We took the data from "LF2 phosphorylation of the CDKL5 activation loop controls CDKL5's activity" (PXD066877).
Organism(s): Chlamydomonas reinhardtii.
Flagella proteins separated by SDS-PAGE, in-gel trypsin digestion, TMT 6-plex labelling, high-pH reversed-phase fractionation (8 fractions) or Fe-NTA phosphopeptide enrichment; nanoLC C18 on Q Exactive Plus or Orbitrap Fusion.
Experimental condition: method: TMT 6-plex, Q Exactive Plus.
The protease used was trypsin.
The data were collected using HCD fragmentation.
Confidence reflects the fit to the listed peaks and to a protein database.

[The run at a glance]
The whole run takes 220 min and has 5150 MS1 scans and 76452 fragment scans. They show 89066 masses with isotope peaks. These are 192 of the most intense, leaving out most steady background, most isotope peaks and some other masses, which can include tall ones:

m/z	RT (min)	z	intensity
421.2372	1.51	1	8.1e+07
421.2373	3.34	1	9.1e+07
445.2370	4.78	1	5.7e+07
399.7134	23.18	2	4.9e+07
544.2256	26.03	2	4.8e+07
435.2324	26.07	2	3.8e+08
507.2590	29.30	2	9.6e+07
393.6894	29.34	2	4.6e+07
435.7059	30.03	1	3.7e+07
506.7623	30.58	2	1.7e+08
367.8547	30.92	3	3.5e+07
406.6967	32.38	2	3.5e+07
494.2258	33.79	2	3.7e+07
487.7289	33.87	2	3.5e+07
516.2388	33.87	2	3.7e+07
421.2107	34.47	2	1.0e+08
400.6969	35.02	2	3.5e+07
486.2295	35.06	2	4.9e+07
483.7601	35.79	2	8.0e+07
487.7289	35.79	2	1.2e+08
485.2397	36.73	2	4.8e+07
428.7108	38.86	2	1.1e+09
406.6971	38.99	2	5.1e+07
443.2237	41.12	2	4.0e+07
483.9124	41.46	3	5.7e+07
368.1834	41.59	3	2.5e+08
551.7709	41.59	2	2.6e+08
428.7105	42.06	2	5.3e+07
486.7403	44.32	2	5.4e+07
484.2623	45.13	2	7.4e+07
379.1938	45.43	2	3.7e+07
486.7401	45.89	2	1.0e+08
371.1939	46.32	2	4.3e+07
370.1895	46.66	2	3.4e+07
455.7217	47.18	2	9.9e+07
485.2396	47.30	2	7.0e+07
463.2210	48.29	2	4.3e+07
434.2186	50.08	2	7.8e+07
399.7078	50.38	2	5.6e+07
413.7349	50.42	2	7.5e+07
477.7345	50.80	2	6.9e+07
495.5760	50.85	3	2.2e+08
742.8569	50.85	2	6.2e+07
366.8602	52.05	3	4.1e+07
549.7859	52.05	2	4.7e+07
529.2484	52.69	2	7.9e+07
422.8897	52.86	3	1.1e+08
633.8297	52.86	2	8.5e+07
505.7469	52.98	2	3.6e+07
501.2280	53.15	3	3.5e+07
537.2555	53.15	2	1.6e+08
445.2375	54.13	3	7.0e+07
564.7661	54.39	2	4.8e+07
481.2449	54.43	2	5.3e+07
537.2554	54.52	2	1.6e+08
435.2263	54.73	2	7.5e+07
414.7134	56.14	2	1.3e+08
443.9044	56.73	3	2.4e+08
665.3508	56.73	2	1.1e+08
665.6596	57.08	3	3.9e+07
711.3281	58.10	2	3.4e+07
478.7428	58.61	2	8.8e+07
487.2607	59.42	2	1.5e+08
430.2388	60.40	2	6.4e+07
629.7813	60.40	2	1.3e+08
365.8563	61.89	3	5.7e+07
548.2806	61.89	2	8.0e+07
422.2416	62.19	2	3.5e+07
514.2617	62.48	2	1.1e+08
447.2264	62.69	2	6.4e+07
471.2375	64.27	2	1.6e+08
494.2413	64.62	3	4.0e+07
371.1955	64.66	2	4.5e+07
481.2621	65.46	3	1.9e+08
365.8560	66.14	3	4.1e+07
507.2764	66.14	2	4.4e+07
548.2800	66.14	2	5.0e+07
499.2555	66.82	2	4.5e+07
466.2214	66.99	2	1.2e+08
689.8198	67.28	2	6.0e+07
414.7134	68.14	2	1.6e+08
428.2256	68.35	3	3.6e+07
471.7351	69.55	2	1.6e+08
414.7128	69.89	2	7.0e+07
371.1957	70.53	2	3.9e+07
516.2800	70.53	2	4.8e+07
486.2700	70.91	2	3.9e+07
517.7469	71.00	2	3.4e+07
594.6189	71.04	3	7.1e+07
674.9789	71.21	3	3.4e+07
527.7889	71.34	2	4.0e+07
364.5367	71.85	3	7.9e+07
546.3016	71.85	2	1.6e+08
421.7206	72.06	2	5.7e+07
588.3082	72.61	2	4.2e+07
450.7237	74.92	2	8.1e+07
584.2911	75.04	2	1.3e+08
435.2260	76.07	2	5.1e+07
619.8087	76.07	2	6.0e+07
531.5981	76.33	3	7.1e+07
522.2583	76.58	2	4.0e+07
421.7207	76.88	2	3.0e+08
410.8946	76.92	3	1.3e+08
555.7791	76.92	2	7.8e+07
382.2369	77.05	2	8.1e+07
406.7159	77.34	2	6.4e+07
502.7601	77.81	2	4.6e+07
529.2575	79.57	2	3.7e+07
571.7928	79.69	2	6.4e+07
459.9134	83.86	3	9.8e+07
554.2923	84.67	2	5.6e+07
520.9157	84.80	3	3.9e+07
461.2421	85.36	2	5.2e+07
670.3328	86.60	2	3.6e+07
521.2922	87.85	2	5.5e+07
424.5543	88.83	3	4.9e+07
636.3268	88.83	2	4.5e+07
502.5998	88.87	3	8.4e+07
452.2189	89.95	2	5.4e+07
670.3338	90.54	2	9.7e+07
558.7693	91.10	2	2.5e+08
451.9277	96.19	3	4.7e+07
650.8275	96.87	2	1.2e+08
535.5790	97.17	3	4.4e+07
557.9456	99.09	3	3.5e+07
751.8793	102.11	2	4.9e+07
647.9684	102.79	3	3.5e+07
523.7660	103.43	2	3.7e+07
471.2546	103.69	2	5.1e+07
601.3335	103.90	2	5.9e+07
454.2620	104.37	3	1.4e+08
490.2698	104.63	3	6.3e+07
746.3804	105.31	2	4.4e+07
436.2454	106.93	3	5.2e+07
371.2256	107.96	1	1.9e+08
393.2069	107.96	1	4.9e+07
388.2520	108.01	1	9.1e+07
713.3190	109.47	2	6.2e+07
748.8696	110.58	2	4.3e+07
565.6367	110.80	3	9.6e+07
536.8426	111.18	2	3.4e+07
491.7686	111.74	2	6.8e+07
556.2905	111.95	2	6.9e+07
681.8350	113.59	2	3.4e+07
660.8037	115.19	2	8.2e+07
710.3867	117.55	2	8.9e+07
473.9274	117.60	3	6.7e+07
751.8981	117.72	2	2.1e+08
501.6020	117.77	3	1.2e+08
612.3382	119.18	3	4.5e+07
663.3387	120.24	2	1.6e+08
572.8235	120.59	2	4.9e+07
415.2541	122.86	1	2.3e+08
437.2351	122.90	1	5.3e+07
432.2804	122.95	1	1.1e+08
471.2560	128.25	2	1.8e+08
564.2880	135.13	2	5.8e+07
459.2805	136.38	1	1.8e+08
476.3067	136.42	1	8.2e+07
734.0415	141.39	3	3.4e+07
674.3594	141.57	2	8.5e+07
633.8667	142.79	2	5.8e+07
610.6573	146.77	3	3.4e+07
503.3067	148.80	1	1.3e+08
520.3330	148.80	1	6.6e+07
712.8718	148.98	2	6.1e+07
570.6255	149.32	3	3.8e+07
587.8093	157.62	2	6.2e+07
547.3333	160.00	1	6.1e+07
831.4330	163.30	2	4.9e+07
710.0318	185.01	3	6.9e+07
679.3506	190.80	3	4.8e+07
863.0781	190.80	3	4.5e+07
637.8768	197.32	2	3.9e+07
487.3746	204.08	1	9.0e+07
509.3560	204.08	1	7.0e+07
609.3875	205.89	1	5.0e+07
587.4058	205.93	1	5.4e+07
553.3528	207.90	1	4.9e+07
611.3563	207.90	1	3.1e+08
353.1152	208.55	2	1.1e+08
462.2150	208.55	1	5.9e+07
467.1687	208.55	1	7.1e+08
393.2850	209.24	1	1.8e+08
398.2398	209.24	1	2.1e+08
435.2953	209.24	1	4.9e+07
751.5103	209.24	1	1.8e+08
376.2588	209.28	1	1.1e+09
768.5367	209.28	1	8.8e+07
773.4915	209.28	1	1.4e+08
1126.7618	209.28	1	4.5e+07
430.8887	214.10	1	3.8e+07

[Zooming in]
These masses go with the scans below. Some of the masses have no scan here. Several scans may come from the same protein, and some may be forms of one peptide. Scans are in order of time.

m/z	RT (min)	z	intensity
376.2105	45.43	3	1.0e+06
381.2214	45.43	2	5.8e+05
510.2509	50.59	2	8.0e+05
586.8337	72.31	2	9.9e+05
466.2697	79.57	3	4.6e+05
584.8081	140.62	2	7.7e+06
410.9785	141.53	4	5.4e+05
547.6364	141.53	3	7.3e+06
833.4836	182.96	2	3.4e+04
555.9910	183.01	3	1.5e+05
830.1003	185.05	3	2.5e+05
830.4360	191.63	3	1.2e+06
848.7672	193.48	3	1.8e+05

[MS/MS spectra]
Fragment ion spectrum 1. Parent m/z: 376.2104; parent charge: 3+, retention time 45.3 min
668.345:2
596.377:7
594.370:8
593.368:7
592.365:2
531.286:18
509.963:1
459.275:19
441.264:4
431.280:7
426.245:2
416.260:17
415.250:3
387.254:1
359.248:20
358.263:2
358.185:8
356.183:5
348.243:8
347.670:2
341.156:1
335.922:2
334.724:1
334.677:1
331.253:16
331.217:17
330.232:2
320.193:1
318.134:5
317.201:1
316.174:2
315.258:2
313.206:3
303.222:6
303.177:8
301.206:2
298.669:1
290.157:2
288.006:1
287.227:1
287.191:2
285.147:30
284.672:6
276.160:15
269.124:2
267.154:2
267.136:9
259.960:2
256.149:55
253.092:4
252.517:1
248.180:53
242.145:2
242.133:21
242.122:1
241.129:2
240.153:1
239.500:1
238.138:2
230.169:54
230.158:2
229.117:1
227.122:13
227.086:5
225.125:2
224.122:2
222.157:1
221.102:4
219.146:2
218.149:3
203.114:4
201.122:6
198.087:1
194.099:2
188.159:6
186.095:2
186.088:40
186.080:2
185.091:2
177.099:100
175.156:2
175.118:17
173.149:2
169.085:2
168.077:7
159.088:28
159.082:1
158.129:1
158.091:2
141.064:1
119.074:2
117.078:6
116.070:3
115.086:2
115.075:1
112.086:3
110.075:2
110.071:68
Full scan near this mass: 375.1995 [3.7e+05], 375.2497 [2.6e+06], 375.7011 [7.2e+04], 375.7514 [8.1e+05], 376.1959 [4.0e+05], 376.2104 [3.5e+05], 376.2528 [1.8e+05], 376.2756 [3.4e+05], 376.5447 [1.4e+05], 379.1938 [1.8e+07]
Interpretation: (tmt)-TQHDIQR
Reliability: 99%
Source protein: Flagellar protofilament ribbon protein (RIB43a, Q9M6B0)
Peak annotations:
ion	m/z
immonium H	110.071
immonium R-NH3	112.086
y1-NH3	158.091
y1	175.118
cleaved tag	230.169
b3-NH3^2	290.157
b3^2	298.669
y2	303.177
a1	303.222
b1	331.217
y5^2	334.677
b4-NH3^2	347.670
b4^2	356.183
y3	416.260
a2	431.280
b2-H2O	441.264
b2	459.275
y4	531.286
y5	668.345

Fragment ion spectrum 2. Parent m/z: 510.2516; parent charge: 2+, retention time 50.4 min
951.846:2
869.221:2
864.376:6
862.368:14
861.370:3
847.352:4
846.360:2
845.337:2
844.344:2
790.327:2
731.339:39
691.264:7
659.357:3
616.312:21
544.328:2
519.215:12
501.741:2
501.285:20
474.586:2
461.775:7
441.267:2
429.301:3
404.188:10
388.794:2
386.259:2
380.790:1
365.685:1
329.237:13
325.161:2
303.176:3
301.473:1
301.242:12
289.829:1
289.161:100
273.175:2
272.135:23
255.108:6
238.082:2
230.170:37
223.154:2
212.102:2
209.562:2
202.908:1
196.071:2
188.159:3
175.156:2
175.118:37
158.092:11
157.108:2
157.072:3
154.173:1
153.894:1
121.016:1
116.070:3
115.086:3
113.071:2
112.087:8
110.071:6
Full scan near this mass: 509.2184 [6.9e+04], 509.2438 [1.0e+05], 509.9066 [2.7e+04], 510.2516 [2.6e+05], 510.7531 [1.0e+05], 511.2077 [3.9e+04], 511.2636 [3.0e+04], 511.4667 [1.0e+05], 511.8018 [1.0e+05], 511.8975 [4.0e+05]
Interpretation: (tmt)-VGDDDNR
Reliability: 99%
Source protein: Flagellar protofilament ribbon protein (RIB43a, Q9M6B0)
Peak annotations:
ion	m/z
immonium R-NH3	112.087
y1-H2O	157.108
y1-NH3	158.092
y1	175.118
cleaved tag	230.170
y2-NH3	272.135
y2	289.161
a1	301.242
b1	329.237
b2	386.259
y3	404.188
b3	501.285
precursor-NH3^2	501.741
y4	519.215
b4	616.312
y6	691.264
b5	731.339

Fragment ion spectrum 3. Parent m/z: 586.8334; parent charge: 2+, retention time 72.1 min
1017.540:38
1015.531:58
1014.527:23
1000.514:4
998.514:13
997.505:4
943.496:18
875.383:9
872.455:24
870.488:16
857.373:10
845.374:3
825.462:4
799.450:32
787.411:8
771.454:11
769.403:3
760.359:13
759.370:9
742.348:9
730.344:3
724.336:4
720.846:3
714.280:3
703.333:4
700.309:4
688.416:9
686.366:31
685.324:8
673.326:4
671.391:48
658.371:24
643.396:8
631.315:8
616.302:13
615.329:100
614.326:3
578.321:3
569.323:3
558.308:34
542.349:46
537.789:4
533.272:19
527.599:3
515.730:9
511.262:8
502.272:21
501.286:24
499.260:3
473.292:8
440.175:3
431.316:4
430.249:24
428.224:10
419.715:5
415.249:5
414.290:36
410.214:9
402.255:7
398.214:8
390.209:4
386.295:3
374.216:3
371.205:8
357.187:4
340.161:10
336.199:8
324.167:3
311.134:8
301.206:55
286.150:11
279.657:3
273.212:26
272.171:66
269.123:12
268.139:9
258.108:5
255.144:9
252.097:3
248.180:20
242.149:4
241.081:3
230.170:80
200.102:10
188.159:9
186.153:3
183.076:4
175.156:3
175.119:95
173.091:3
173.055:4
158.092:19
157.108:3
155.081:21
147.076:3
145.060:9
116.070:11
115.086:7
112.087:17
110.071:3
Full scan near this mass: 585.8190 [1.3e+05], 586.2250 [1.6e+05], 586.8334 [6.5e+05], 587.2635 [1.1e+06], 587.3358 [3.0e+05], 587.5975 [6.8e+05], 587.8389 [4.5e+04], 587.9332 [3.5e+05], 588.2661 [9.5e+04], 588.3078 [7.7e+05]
Interpretation: (tmt)-ALQEQAQR
Reliability: 99%
Source protein: Flagellar protofilament ribbon protein (RIB43a, Q9M6B0)
Peak annotations:
ion	m/z
immonium R-NH3	112.087
y1-H2O	157.108
y1-NH3	158.092
y1	175.119
cleaved tag	230.170
a1	273.212
y2-NH3	286.150
b1	301.206
y3-NH3	357.187
y3	374.216
a2	386.295
b2	414.290
y4	502.272
b3	542.349
precursor-NH3^2	578.321
y5	631.315
a4	643.396
b4	671.391
y6-NH3	742.348
y6	759.370
a5	771.454
b5	799.450
b6	870.488
y7	872.455

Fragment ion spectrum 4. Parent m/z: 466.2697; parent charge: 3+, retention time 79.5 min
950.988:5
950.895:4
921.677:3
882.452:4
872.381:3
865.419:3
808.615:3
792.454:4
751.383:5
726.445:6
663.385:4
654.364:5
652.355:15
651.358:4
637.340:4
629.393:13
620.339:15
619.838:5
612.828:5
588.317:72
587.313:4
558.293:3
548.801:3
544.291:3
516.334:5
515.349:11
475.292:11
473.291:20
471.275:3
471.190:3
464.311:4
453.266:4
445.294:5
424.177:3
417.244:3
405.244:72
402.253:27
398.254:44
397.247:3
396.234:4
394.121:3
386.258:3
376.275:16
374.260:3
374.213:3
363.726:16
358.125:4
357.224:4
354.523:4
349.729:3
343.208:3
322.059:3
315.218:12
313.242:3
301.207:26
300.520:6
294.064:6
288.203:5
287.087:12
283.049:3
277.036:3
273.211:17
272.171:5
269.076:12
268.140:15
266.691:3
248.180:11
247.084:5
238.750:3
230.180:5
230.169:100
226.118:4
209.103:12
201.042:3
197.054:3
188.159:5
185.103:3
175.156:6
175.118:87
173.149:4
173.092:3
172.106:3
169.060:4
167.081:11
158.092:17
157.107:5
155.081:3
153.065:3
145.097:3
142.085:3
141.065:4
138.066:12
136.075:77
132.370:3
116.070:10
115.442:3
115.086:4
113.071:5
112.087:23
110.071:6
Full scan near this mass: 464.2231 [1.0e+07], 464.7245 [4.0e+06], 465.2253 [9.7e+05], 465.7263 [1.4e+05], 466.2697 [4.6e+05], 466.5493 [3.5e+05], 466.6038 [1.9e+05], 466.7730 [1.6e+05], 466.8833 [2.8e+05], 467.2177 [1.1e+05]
Interpretation: (tmt)-ATADYNK(tmt)R
Reliability: 99%
Source protein: Flagellar protofilament ribbon protein (RIB43a, Q9M6B0)
Peak annotations:
ion	m/z
immonium R-NH3	112.087
immonium Y	136.075
internal TA-CO	145.097
internal TA-H2O	155.081
y1-H2O	157.107
y1-NH3	158.092
internal TA	173.092
y1	175.118
cleaved tag	230.169
y2^2	266.691
a1	273.211
b1	301.207
a2	374.260
b2	402.253
y4^2	405.244
a3	445.294
b3	473.291
y2-NH3	515.349
y7^2	548.801
b4	588.317
y3-NH3	629.393
b5	751.383
y4-NH3	792.454
b6	865.419

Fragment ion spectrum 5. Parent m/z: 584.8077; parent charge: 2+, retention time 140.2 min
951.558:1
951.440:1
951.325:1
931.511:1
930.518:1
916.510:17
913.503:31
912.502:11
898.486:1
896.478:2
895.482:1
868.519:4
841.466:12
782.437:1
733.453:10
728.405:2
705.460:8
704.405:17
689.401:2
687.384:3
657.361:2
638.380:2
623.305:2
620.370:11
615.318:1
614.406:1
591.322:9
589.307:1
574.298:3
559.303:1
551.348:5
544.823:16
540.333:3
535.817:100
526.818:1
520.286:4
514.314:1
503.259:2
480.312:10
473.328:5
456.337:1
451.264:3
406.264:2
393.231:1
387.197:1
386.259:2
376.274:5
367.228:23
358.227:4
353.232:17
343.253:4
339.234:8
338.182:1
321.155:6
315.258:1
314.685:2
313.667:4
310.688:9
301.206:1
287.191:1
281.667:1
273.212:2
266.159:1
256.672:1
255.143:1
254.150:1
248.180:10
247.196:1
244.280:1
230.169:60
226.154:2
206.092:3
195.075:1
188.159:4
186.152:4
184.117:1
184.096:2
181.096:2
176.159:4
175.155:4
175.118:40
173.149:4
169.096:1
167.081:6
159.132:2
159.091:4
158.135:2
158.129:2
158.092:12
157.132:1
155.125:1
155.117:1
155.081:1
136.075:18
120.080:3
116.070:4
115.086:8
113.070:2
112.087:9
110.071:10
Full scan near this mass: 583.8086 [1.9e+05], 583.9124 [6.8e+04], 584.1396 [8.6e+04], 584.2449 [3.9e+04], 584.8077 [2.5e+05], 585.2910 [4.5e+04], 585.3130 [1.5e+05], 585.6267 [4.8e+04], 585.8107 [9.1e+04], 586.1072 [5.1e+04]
Interpretation: (tmt)-HLAS(ph)LYR
Reliability: 95%
Source protein: Flagellar protofilament ribbon protein (RIB43a, Q9M6B0)
Peak annotations:
ion	m/z
immonium H	110.071
immonium R-NH3	112.087
immonium Y	136.075
y1-NH3	158.092
y1	175.118
cleaved tag	230.169
b4-H3PO4^2	310.688
y2-NH3	321.155
y2	338.182
a1	339.234
b1	367.228
y3	451.264
b2	480.312
y4-H3PO4	520.286
precursor-H3PO4^2	535.817
b3	551.348
y5-H3PO4	591.322
b4-H3PO4	620.370
y6-H3PO4	704.405
b5-H3PO4	733.453

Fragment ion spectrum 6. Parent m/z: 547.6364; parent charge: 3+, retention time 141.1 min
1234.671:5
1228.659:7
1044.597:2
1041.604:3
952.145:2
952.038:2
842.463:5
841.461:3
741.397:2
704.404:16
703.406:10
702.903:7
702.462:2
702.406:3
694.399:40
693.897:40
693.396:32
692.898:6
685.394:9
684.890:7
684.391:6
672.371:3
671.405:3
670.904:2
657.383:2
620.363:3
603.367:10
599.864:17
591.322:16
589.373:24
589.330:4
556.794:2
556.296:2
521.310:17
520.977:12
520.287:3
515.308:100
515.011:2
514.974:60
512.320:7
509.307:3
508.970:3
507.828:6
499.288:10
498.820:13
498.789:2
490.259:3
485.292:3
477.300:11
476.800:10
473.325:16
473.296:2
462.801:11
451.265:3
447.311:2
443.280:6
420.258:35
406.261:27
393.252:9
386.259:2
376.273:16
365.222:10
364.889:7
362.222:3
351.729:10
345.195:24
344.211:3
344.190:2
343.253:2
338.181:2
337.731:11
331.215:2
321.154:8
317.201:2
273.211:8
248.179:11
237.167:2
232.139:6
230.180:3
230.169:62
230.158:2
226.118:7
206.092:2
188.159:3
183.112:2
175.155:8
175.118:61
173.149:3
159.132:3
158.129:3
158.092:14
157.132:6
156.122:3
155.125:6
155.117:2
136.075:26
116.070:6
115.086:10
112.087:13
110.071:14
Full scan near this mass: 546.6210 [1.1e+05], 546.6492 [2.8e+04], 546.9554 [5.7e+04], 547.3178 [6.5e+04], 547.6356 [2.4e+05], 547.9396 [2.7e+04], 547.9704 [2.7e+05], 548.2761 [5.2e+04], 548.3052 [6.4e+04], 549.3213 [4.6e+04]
Relative to scan 5, this peptide measures about 472.29 Da heavier. Shared peaks include scan 5's y1, y2 and y3.
Interpretation: (tmt)-DK(tmt)HLAS(ph)LYR
Reliability: 99%
Source protein: Flagellar protofilament ribbon protein (RIB43a, Q9M6B0)
Peak annotations:
ion	m/z
immonium H	110.071
immonium R-NH3	112.087
immonium Y	136.075
y1-NH3	158.092
y1	175.118
cleaved tag	230.169
a1	317.201
y2-NH3	321.154
y2	338.181
b1	345.195
b2^2	351.729
b3^2	420.258
y3	451.265
b4^2	476.800
b4^2+i	477.300
b5^2	512.320
precursor-H3PO4^3	514.974
precursor-H3PO4^3+i	515.308
y4-H3PO4	520.287
y5-H3PO4	591.322
y8-H3PO4^2	599.864
b7-H3PO4^2	603.367
y6-H3PO4	704.404
y7-H3PO4	841.461

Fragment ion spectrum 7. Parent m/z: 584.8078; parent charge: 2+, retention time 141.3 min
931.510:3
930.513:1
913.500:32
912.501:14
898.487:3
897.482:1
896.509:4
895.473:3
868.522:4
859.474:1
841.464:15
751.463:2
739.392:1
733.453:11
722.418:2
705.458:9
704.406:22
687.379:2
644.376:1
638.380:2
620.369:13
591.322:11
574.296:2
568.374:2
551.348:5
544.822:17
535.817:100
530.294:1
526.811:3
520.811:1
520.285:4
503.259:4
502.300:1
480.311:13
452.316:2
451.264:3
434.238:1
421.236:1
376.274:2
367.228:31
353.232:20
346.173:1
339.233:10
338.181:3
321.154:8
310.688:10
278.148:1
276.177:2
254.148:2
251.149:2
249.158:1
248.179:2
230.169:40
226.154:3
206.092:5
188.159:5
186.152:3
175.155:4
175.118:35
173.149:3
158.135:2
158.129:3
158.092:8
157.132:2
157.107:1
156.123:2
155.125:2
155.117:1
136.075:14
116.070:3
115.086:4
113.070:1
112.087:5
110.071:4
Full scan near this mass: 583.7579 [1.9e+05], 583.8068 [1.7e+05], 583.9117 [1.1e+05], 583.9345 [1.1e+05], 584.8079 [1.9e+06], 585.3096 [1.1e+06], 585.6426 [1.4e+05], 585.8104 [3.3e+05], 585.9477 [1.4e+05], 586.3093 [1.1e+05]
Same precursor as scan 5. Recurring here: that scan's b1, b2, b3, y1, y2 and y3.
Interpretation: (tmt)-HLAS(ph)LYR
Reliability: 99%
Source protein: Flagellar protofilament ribbon protein (RIB43a, Q9M6B0)
Peak annotations:
ion	m/z
immonium H	110.071
immonium R-NH3	112.087
immonium Y	136.075
y1-H2O	157.107
y1-NH3	158.092
y1	175.118
cleaved tag	230.169
b4-H3PO4^2	310.688
y2-NH3	321.154
y2	338.181
a1	339.233
b1	367.228
y3-NH3	434.238
y3	451.264
a2	452.316
b2	480.311
y4-H3PO4	520.285
precursor-H3PO4^2	535.817
b3	551.348
y5-H3PO4	591.322
b4-H3PO4	620.369
y6-H3PO4	704.406
b5-H3PO4	733.453
b6-H3PO4	896.509

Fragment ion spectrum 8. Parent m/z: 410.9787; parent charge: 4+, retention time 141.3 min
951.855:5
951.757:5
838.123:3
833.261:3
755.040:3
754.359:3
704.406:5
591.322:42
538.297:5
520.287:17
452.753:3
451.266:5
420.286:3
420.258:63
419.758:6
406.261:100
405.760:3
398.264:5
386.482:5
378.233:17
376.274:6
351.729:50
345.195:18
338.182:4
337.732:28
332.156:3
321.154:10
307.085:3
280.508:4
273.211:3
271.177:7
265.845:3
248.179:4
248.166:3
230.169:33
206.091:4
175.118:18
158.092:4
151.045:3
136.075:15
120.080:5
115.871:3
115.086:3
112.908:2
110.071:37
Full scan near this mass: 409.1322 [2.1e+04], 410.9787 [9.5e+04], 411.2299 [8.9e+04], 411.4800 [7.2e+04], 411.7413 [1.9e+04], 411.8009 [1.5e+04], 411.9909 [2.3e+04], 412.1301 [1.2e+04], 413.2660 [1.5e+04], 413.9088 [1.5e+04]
The same neutral mass as scan 6, at another charge and at about the same time. The peaks in common include scan 6's b1, b2^2, b3^2, y1, y2 and y3.
Interpretation: (tmt)-DK(tmt)HLAS(ph)LYR
Reliability: 99%
Source protein: Flagellar protofilament ribbon protein (RIB43a, Q9M6B0)
Peak annotations:
ion	m/z
immonium H	110.071
immonium Y	136.075
y1-NH3	158.092
y1	175.118
cleaved tag	230.169
b3^3	280.508
y2-NH3	321.154
y2	338.182
b1	345.195
b2^2	351.729
precursor-H3PO4^4	386.482
b3^2	420.258
y3	451.266
y4-H3PO4	520.287
y5-H3PO4	591.322
y6-H3PO4	704.406

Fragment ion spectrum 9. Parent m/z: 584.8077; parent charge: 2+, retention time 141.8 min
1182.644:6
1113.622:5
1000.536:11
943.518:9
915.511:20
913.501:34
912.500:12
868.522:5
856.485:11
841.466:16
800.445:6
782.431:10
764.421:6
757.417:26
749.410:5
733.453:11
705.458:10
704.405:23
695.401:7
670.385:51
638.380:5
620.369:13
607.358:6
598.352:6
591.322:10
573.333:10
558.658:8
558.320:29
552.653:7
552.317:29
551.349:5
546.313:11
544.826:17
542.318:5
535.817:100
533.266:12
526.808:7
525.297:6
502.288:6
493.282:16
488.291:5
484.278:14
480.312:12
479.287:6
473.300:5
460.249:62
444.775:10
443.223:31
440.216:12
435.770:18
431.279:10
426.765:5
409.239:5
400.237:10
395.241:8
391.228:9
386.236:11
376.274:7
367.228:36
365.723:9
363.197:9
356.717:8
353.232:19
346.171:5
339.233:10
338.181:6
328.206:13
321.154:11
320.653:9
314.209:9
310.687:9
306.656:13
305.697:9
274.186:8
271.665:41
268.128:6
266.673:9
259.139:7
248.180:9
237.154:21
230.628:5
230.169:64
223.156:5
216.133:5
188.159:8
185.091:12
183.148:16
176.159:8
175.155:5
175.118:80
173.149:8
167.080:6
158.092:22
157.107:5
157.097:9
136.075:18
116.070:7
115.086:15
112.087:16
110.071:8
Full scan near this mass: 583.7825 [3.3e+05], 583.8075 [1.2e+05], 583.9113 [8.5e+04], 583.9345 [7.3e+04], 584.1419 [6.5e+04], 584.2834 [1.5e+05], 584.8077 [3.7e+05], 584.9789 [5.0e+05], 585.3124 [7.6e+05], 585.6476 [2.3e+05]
The same precursor as scan 5, but 2 min later. Recurring here: that scan's b1, b2, b3, y1 and y2.
Interpretation: (tmt)-HLAS(ph)LYR
Reliability: 99%
Source protein: Flagellar protofilament ribbon protein (RIB43a, Q9M6B0)
Peak annotations:
ion	m/z
immonium H	110.071
immonium R-NH3	112.087
immonium Y	136.075
y1-H2O	157.107
y1-NH3	158.092
y1	175.118
cleaved tag	230.169
b4-H3PO4^2	310.687
y2-NH3	321.154
y2	338.181
a1	339.233
b1	367.228
b2	480.312
precursor-H3PO4^2	535.817
b3	551.349
y5-H3PO4	591.322
b4-H3PO4	620.369
y6-H3PO4	704.405
b5-H3PO4	733.453

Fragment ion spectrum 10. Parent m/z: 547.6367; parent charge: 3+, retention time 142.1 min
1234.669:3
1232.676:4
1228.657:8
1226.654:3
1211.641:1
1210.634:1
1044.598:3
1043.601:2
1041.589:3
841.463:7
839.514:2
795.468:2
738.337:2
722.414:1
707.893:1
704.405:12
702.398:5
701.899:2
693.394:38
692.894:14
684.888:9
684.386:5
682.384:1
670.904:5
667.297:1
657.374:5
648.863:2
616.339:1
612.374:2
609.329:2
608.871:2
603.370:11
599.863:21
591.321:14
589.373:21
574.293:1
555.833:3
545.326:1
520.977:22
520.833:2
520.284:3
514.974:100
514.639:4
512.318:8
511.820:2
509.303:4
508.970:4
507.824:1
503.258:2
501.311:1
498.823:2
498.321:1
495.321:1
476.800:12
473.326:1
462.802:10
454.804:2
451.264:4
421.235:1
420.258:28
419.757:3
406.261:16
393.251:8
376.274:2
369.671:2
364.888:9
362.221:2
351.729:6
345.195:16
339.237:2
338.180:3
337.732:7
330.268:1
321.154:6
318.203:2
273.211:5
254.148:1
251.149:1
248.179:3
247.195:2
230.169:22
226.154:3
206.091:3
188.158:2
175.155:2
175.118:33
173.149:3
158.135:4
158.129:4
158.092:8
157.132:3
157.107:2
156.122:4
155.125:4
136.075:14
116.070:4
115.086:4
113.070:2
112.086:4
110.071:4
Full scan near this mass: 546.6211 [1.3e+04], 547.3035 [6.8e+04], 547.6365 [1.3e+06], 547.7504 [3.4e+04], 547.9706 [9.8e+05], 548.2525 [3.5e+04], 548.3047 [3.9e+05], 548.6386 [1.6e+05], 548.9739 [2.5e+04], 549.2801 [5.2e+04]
Same precursor as scan 6. Shared peaks include scan 6's b1, b2^2, b3^2, b4^2, b5^2, y1, y2 and y3.
Interpretation: (tmt)-DK(tmt)HLAS(ph)LYR
Reliability: 99%
Source protein: Flagellar protofilament ribbon protein (RIB43a, Q9M6B0)
Peak annotations:
ion	m/z
immonium H	110.071
immonium R-NH3	112.086
immonium Y	136.075
y1-H2O	157.107
y1-NH3	158.092
y1	175.118
cleaved tag	230.169
internal HL	251.149
y2-NH3	321.154
y2	338.180
b1	345.195
b2^2	351.729
b3^2	420.258
y7-H3PO4^2	421.235
y3	451.264
b4^2	476.800
internal K(tmt)H	495.321
b5^2	512.318
precursor-H3PO4^3	514.974
y4-H3PO4	520.284
y5-H3PO4	591.321
y8-H3PO4^2	599.863
b7-H3PO4^2	603.370
y6-H3PO4	704.405
b3	839.514
y7-H3PO4	841.463

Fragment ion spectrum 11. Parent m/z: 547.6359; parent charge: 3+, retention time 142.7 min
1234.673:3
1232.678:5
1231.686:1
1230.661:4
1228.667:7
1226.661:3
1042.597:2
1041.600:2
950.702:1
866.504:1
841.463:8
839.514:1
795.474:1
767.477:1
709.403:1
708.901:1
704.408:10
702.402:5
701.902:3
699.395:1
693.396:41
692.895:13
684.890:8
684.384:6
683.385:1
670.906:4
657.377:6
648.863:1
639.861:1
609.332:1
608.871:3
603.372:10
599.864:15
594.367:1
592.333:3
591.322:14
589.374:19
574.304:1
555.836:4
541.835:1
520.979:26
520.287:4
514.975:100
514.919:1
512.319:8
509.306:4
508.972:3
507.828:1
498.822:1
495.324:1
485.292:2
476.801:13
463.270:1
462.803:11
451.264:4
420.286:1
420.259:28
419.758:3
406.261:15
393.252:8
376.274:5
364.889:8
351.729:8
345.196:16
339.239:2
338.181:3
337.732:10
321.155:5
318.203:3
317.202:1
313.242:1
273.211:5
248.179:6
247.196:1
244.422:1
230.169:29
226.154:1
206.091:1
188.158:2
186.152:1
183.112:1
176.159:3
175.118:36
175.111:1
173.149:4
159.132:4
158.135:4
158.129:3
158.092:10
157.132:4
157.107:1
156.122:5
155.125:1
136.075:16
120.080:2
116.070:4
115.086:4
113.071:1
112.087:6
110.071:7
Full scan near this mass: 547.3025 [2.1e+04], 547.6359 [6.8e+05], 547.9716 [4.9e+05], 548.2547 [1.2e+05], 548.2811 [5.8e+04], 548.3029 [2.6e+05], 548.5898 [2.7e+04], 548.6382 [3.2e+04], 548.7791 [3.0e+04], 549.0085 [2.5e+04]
The same neutral mass as scan 8, at another charge. The peaks in common include that scan's b1, b2^2, b3^2, y1, y2 and y3.
Interpretation: (tmt)-DK(tmt)HLAS(ph)LYR
Reliability: 99%
Source protein: Flagellar protofilament ribbon protein (RIB43a, Q9M6B0)
Peak annotations:
ion	m/z
immonium H	110.071
immonium R-NH3	112.087
immonium Y	136.075
y1-H2O	157.107
y1-NH3	158.092
y1	175.118
cleaved tag	230.169
a1	317.202
y2-NH3	321.155
y2	338.181
b1	345.196
b2^2	351.729
b3^2	420.259
y3	451.264
b4^2	476.801
internal K(tmt)H	495.324
b5^2	512.319
precursor-H3PO4^3	514.975
y4-H3PO4	520.287
y5-H3PO4	591.322
y8-H3PO4^2	599.864
b7-H3PO4^2	603.372
y6-H3PO4	704.408
b3	839.514
y7-H3PO4	841.463

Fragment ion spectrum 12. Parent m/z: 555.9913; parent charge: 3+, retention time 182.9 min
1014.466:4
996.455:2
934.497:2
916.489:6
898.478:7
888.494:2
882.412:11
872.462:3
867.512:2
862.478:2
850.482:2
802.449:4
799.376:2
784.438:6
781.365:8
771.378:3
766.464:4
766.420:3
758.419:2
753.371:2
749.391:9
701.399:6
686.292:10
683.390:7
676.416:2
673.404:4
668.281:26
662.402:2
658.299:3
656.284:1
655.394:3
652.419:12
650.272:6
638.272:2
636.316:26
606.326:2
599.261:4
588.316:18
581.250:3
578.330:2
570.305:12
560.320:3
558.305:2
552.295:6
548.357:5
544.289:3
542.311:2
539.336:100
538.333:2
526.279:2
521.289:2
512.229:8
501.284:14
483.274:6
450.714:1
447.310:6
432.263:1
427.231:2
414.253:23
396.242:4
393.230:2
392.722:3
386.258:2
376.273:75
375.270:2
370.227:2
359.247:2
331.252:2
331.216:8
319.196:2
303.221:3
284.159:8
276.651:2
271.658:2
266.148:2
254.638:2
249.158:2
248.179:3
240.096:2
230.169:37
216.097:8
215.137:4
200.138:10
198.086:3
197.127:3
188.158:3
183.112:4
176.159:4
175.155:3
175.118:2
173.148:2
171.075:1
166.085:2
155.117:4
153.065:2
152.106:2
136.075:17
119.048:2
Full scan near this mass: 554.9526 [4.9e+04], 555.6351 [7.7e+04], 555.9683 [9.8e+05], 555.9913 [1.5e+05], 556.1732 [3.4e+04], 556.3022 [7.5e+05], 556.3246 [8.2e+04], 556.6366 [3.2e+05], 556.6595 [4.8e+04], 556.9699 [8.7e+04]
Interpretation: (tmt)-YQDLLQQTAK(tmt)
Reliability: 99%
Source protein: Flagellar protofilament ribbon protein (RIB43a, Q9M6B0)
Peak annotations:
ion	m/z
immonium Y	136.075
cleaved tag	230.169
y1-NH3	359.247
y1	376.273
b1	393.230
y2	447.310
b2	521.289
y3	548.357
b3	636.316
y4	676.416
b4	749.391
b5	862.478

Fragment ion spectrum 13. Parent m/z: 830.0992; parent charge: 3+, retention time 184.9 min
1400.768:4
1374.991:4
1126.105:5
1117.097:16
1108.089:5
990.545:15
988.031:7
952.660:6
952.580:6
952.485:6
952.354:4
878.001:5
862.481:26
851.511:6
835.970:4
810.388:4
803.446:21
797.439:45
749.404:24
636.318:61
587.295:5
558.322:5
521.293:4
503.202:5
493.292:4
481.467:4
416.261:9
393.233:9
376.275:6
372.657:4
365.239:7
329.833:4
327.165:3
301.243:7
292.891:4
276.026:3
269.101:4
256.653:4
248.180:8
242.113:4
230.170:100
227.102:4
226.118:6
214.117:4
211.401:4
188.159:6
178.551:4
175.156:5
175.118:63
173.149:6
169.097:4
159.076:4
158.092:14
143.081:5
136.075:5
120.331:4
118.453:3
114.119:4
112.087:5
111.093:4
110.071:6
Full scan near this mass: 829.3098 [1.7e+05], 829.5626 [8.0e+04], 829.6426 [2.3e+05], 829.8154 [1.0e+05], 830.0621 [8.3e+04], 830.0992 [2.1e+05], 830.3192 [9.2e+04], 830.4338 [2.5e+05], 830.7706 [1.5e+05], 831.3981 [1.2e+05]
Compared with scan 12, this peptide measures about 822.32 Da heavier. The peaks in common include that scan's b1, b2, b3, b4 and b5.
Interpretation: (tmt)-YQDLLQQTAK(tmt)S(ph)EEAAVR
Reliability: 50%
Alternative assignments: (tmt)-YQDLLQQT(ph)AK(tmt)SEEAAVR (45%)
Source protein: Flagellar protofilament ribbon protein (RIB43a, Q9M6B0)
Peak annotations (first sequence):
ion	m/z
immonium R-NH3	112.087
immonium Y	136.075
internal AA	143.081
y1-NH3	158.092
y1	175.118
cleaved tag	230.170
a1	365.239
b1	393.233
y4	416.261
a2	493.292
b2	521.293
b3	636.318
b4	749.404
precursor-H3PO4^3	797.439
b5	862.481
y14-H3PO4^2	878.001
b13-H3PO4^2	988.031
b6	990.545
y11-H3PO4	1400.768

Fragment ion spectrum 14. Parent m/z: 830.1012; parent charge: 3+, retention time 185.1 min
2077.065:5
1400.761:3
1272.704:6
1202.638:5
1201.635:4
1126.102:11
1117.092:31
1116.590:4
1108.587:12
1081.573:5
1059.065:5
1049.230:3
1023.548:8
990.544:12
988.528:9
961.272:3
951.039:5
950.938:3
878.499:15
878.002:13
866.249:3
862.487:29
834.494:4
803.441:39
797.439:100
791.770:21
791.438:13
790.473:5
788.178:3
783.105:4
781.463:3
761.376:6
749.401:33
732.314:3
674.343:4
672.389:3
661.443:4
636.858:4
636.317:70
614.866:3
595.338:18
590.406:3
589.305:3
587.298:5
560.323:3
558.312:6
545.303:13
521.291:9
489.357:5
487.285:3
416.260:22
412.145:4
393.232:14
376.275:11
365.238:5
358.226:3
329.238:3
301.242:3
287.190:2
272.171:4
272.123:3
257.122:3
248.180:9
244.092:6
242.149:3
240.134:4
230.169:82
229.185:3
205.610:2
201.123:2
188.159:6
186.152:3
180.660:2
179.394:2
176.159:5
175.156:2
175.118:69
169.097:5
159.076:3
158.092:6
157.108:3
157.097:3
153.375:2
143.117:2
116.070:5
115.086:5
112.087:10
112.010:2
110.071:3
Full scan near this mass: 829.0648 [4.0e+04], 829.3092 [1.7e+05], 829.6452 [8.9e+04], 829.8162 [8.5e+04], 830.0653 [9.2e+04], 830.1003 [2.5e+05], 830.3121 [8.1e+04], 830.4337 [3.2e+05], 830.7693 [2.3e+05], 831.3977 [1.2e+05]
Against scan 12, this peptide measures about 822.33 Da heavier. Recurring here: scan 12's b1, b2, b3, b4 and b5.
Interpretation: (tmt)-YQDLLQQT(ph)AK(tmt)SEEAAVR
Reliability: 99%
Source protein: Flagellar protofilament ribbon protein (RIB43a, Q9M6B0)
Peak annotations:
ion	m/z
immonium R-NH3	112.087
y1-H2O	157.108
y1-NH3	158.092
y1	175.118
cleaved tag	230.169
internal LQ	242.149
internal QD	244.092
internal QQ	257.122
internal EAA	272.123
a1	365.238
b1	393.232
y4	416.260
b2	521.291
y5	545.303
y9^2	595.338
b3	636.317
y10-H3PO4^2	636.858
y6	674.343
b4	749.401
y7	761.376
precursor-H3PO4^3	797.439
a5	834.494
b5	862.487
y14-H3PO4^2	878.002
y14-H3PO4^2+i	878.499
b6	990.544
b14-H3PO4^2	1023.548
b15-H3PO4^2	1059.065
b8-H3PO4	1201.635
b8-H3PO4+i	1202.638
y11-H3PO4	1400.761

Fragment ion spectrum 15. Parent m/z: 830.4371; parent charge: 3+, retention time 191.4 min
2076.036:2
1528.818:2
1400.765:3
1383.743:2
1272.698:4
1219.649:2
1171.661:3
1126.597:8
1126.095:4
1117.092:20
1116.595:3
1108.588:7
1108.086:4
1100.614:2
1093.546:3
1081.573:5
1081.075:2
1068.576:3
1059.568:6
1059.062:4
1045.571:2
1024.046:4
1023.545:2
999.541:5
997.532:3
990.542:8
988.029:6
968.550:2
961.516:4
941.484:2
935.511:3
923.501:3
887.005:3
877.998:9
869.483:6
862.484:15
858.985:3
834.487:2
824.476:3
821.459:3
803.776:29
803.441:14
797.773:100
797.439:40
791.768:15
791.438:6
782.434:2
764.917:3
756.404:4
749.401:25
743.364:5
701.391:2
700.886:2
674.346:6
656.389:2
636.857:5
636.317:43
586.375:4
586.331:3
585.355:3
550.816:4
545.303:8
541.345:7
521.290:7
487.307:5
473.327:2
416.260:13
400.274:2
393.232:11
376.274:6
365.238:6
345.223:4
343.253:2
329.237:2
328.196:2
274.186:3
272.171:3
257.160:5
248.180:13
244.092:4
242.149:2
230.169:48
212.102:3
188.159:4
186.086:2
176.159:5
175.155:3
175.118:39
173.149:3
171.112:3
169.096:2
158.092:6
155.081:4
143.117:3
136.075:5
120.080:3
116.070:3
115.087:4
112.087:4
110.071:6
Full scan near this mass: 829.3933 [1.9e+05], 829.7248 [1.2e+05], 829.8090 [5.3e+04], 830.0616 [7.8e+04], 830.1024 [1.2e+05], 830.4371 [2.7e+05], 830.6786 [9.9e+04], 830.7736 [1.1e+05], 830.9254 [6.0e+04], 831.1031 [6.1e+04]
Interpretation: (tmt)-YQDLLQQTAK(tmt)S(ph)EEAAVR via the M+1 peak
Reliability: 99%
Source protein: Flagellar protofilament ribbon protein (RIB43a, Q9M6B0)
Peak annotations:
ion	m/z
immonium R-NH3	112.087
immonium Y	136.075
internal AV-CO	143.117
y1-NH3	158.092
internal AV	171.112
y1	175.118
cleaved tag	230.169
internal LQ	242.149
internal QD	244.092
y2-NH3	257.160
y2	274.186
y3-NH3	328.196
y3	345.223
a1	365.238
b1	393.232
y4	416.260
b2	521.290
y5	545.303
y8-H3PO4^2	550.816
y9-H3PO4^2	586.331
b3	636.317
y10-H3PO4^2	636.857
y6	674.346
y11-H3PO4^2	700.886
y11-H3PO4^2+i	701.391
y7-H3PO4	743.364
b4	749.401
y12-H3PO4^2	764.917
precursor-H3PO4^3	797.439
precursor-H3PO4^3+i	797.773
y13-H3PO4^2	821.459
b10^2	824.476
a5	834.487
b11-H3PO4^2	858.985
b5	862.484
y14-H3PO4^2	877.998
b12-H3PO4^2	923.501
y15-H3PO4^2	935.511
b13-H3PO4^2	988.029
b6	990.542
y16-H3PO4^2	999.541
b14-H3PO4^2	1023.545
b14-H3PO4^2+i	1024.046
b15-H3PO4^2	1059.062
b15-H3PO4^2+i	1059.568
b16-H3PO4^2	1108.588
y9-H3PO4	1171.661
b8	1219.649
y11-H3PO4	1400.765
y12-H3PO4	1528.818

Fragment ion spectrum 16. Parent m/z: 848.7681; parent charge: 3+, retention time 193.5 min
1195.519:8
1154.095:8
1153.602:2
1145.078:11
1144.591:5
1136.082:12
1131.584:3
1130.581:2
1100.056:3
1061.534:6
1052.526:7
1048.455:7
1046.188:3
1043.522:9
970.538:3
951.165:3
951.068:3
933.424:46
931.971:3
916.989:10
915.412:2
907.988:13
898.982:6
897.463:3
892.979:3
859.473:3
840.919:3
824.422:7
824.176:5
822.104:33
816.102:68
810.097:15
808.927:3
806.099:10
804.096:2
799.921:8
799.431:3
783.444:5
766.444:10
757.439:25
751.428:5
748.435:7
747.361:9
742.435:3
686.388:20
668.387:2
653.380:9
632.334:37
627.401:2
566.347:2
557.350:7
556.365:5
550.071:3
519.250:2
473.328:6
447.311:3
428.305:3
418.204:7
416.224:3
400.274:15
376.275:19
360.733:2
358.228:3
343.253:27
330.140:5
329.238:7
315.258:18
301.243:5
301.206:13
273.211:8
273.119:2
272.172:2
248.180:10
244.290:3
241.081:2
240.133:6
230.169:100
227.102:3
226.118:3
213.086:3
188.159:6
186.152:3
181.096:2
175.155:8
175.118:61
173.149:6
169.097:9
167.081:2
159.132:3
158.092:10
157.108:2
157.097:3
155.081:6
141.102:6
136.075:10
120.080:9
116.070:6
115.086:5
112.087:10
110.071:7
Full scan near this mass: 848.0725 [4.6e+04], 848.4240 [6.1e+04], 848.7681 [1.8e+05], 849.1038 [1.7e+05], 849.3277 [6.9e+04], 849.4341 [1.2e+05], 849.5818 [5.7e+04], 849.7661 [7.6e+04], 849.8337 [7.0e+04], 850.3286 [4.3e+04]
Interpretation: (tmt)-LGPSS(ph)LQK(tmt)FDGEDLTAGDR
Reliability: 70%
Alternative assignments: (tmt)-LGPS(ph)SLQK(tmt)FDGEDLTAGDR (20%)
Source protein: Flagellar protofilament ribbon protein (RIB43a, Q9M6B0)
Peak annotations (first sequence):
ion	m/z
immonium R-NH3	112.087
immonium F	120.080
internal GP	155.081
y1-H2O	157.108
y1-NH3	158.092
y1	175.118
cleaved tag	230.169
y2-NH3	273.119
a1	315.258
y3-NH3	330.140
b1	343.253
b2	400.274
y4	418.204
y5	519.250
b4-H2O	566.347
y6	632.334
b5-H3PO4	653.380
y7	747.361
b10-H3PO4^2	757.439
precursor-H3PO4^3	816.102
y13^2	840.919
y14^2	897.463
b13-H3PO4^2	907.988
y9-H2O	915.412
y15-H3PO4^2	931.971
y9	933.424
y10	1048.455
y18-H3PO4^2	1052.526
y11	1195.519

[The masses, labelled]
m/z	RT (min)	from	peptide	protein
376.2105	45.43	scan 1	(tmt)-TQHDIQR	RIB43a
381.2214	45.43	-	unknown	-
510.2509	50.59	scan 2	(tmt)-VGDDDNR	RIB43a
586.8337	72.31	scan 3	(tmt)-ALQEQAQR	RIB43a
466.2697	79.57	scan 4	(tmt)-ATADYNK(tmt)R	RIB43a
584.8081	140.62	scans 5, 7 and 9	(tmt)-HLAS(ph)LYR	RIB43a
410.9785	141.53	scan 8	(tmt)-DK(tmt)HLAS(ph)LYR	RIB43a
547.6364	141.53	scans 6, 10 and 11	(tmt)-DK(tmt)HLAS(ph)LYR	RIB43a
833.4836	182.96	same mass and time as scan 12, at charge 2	(tmt)-YQDLLQQTAK(tmt)	RIB43a
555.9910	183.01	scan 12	(tmt)-YQDLLQQTAK(tmt)	RIB43a
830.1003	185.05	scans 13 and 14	(tmt)-YQDLLQQT(ph)AK(tmt)SEEAAVR	RIB43a
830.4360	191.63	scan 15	(tmt)-YQDLLQQTAK(tmt)S(ph)EEAAVR via the M+1 peak	RIB43a
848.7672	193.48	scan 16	(tmt)-LGPSS(ph)LQK(tmt)FDGEDLTAGDR (site uncertain)	RIB43a

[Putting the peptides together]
- Scans 1, 2, 3, 4, 5, 6, 7, 8, 9, 10, 11, 12, 13, 14, 15 and 16: 9 peptides of Flagellar protofilament ribbon protein (RIB43a, Q9M6B0). These scans cover residues 116-141, 180-196, 202-209, 302-316 and 343-351 of its 367 residues.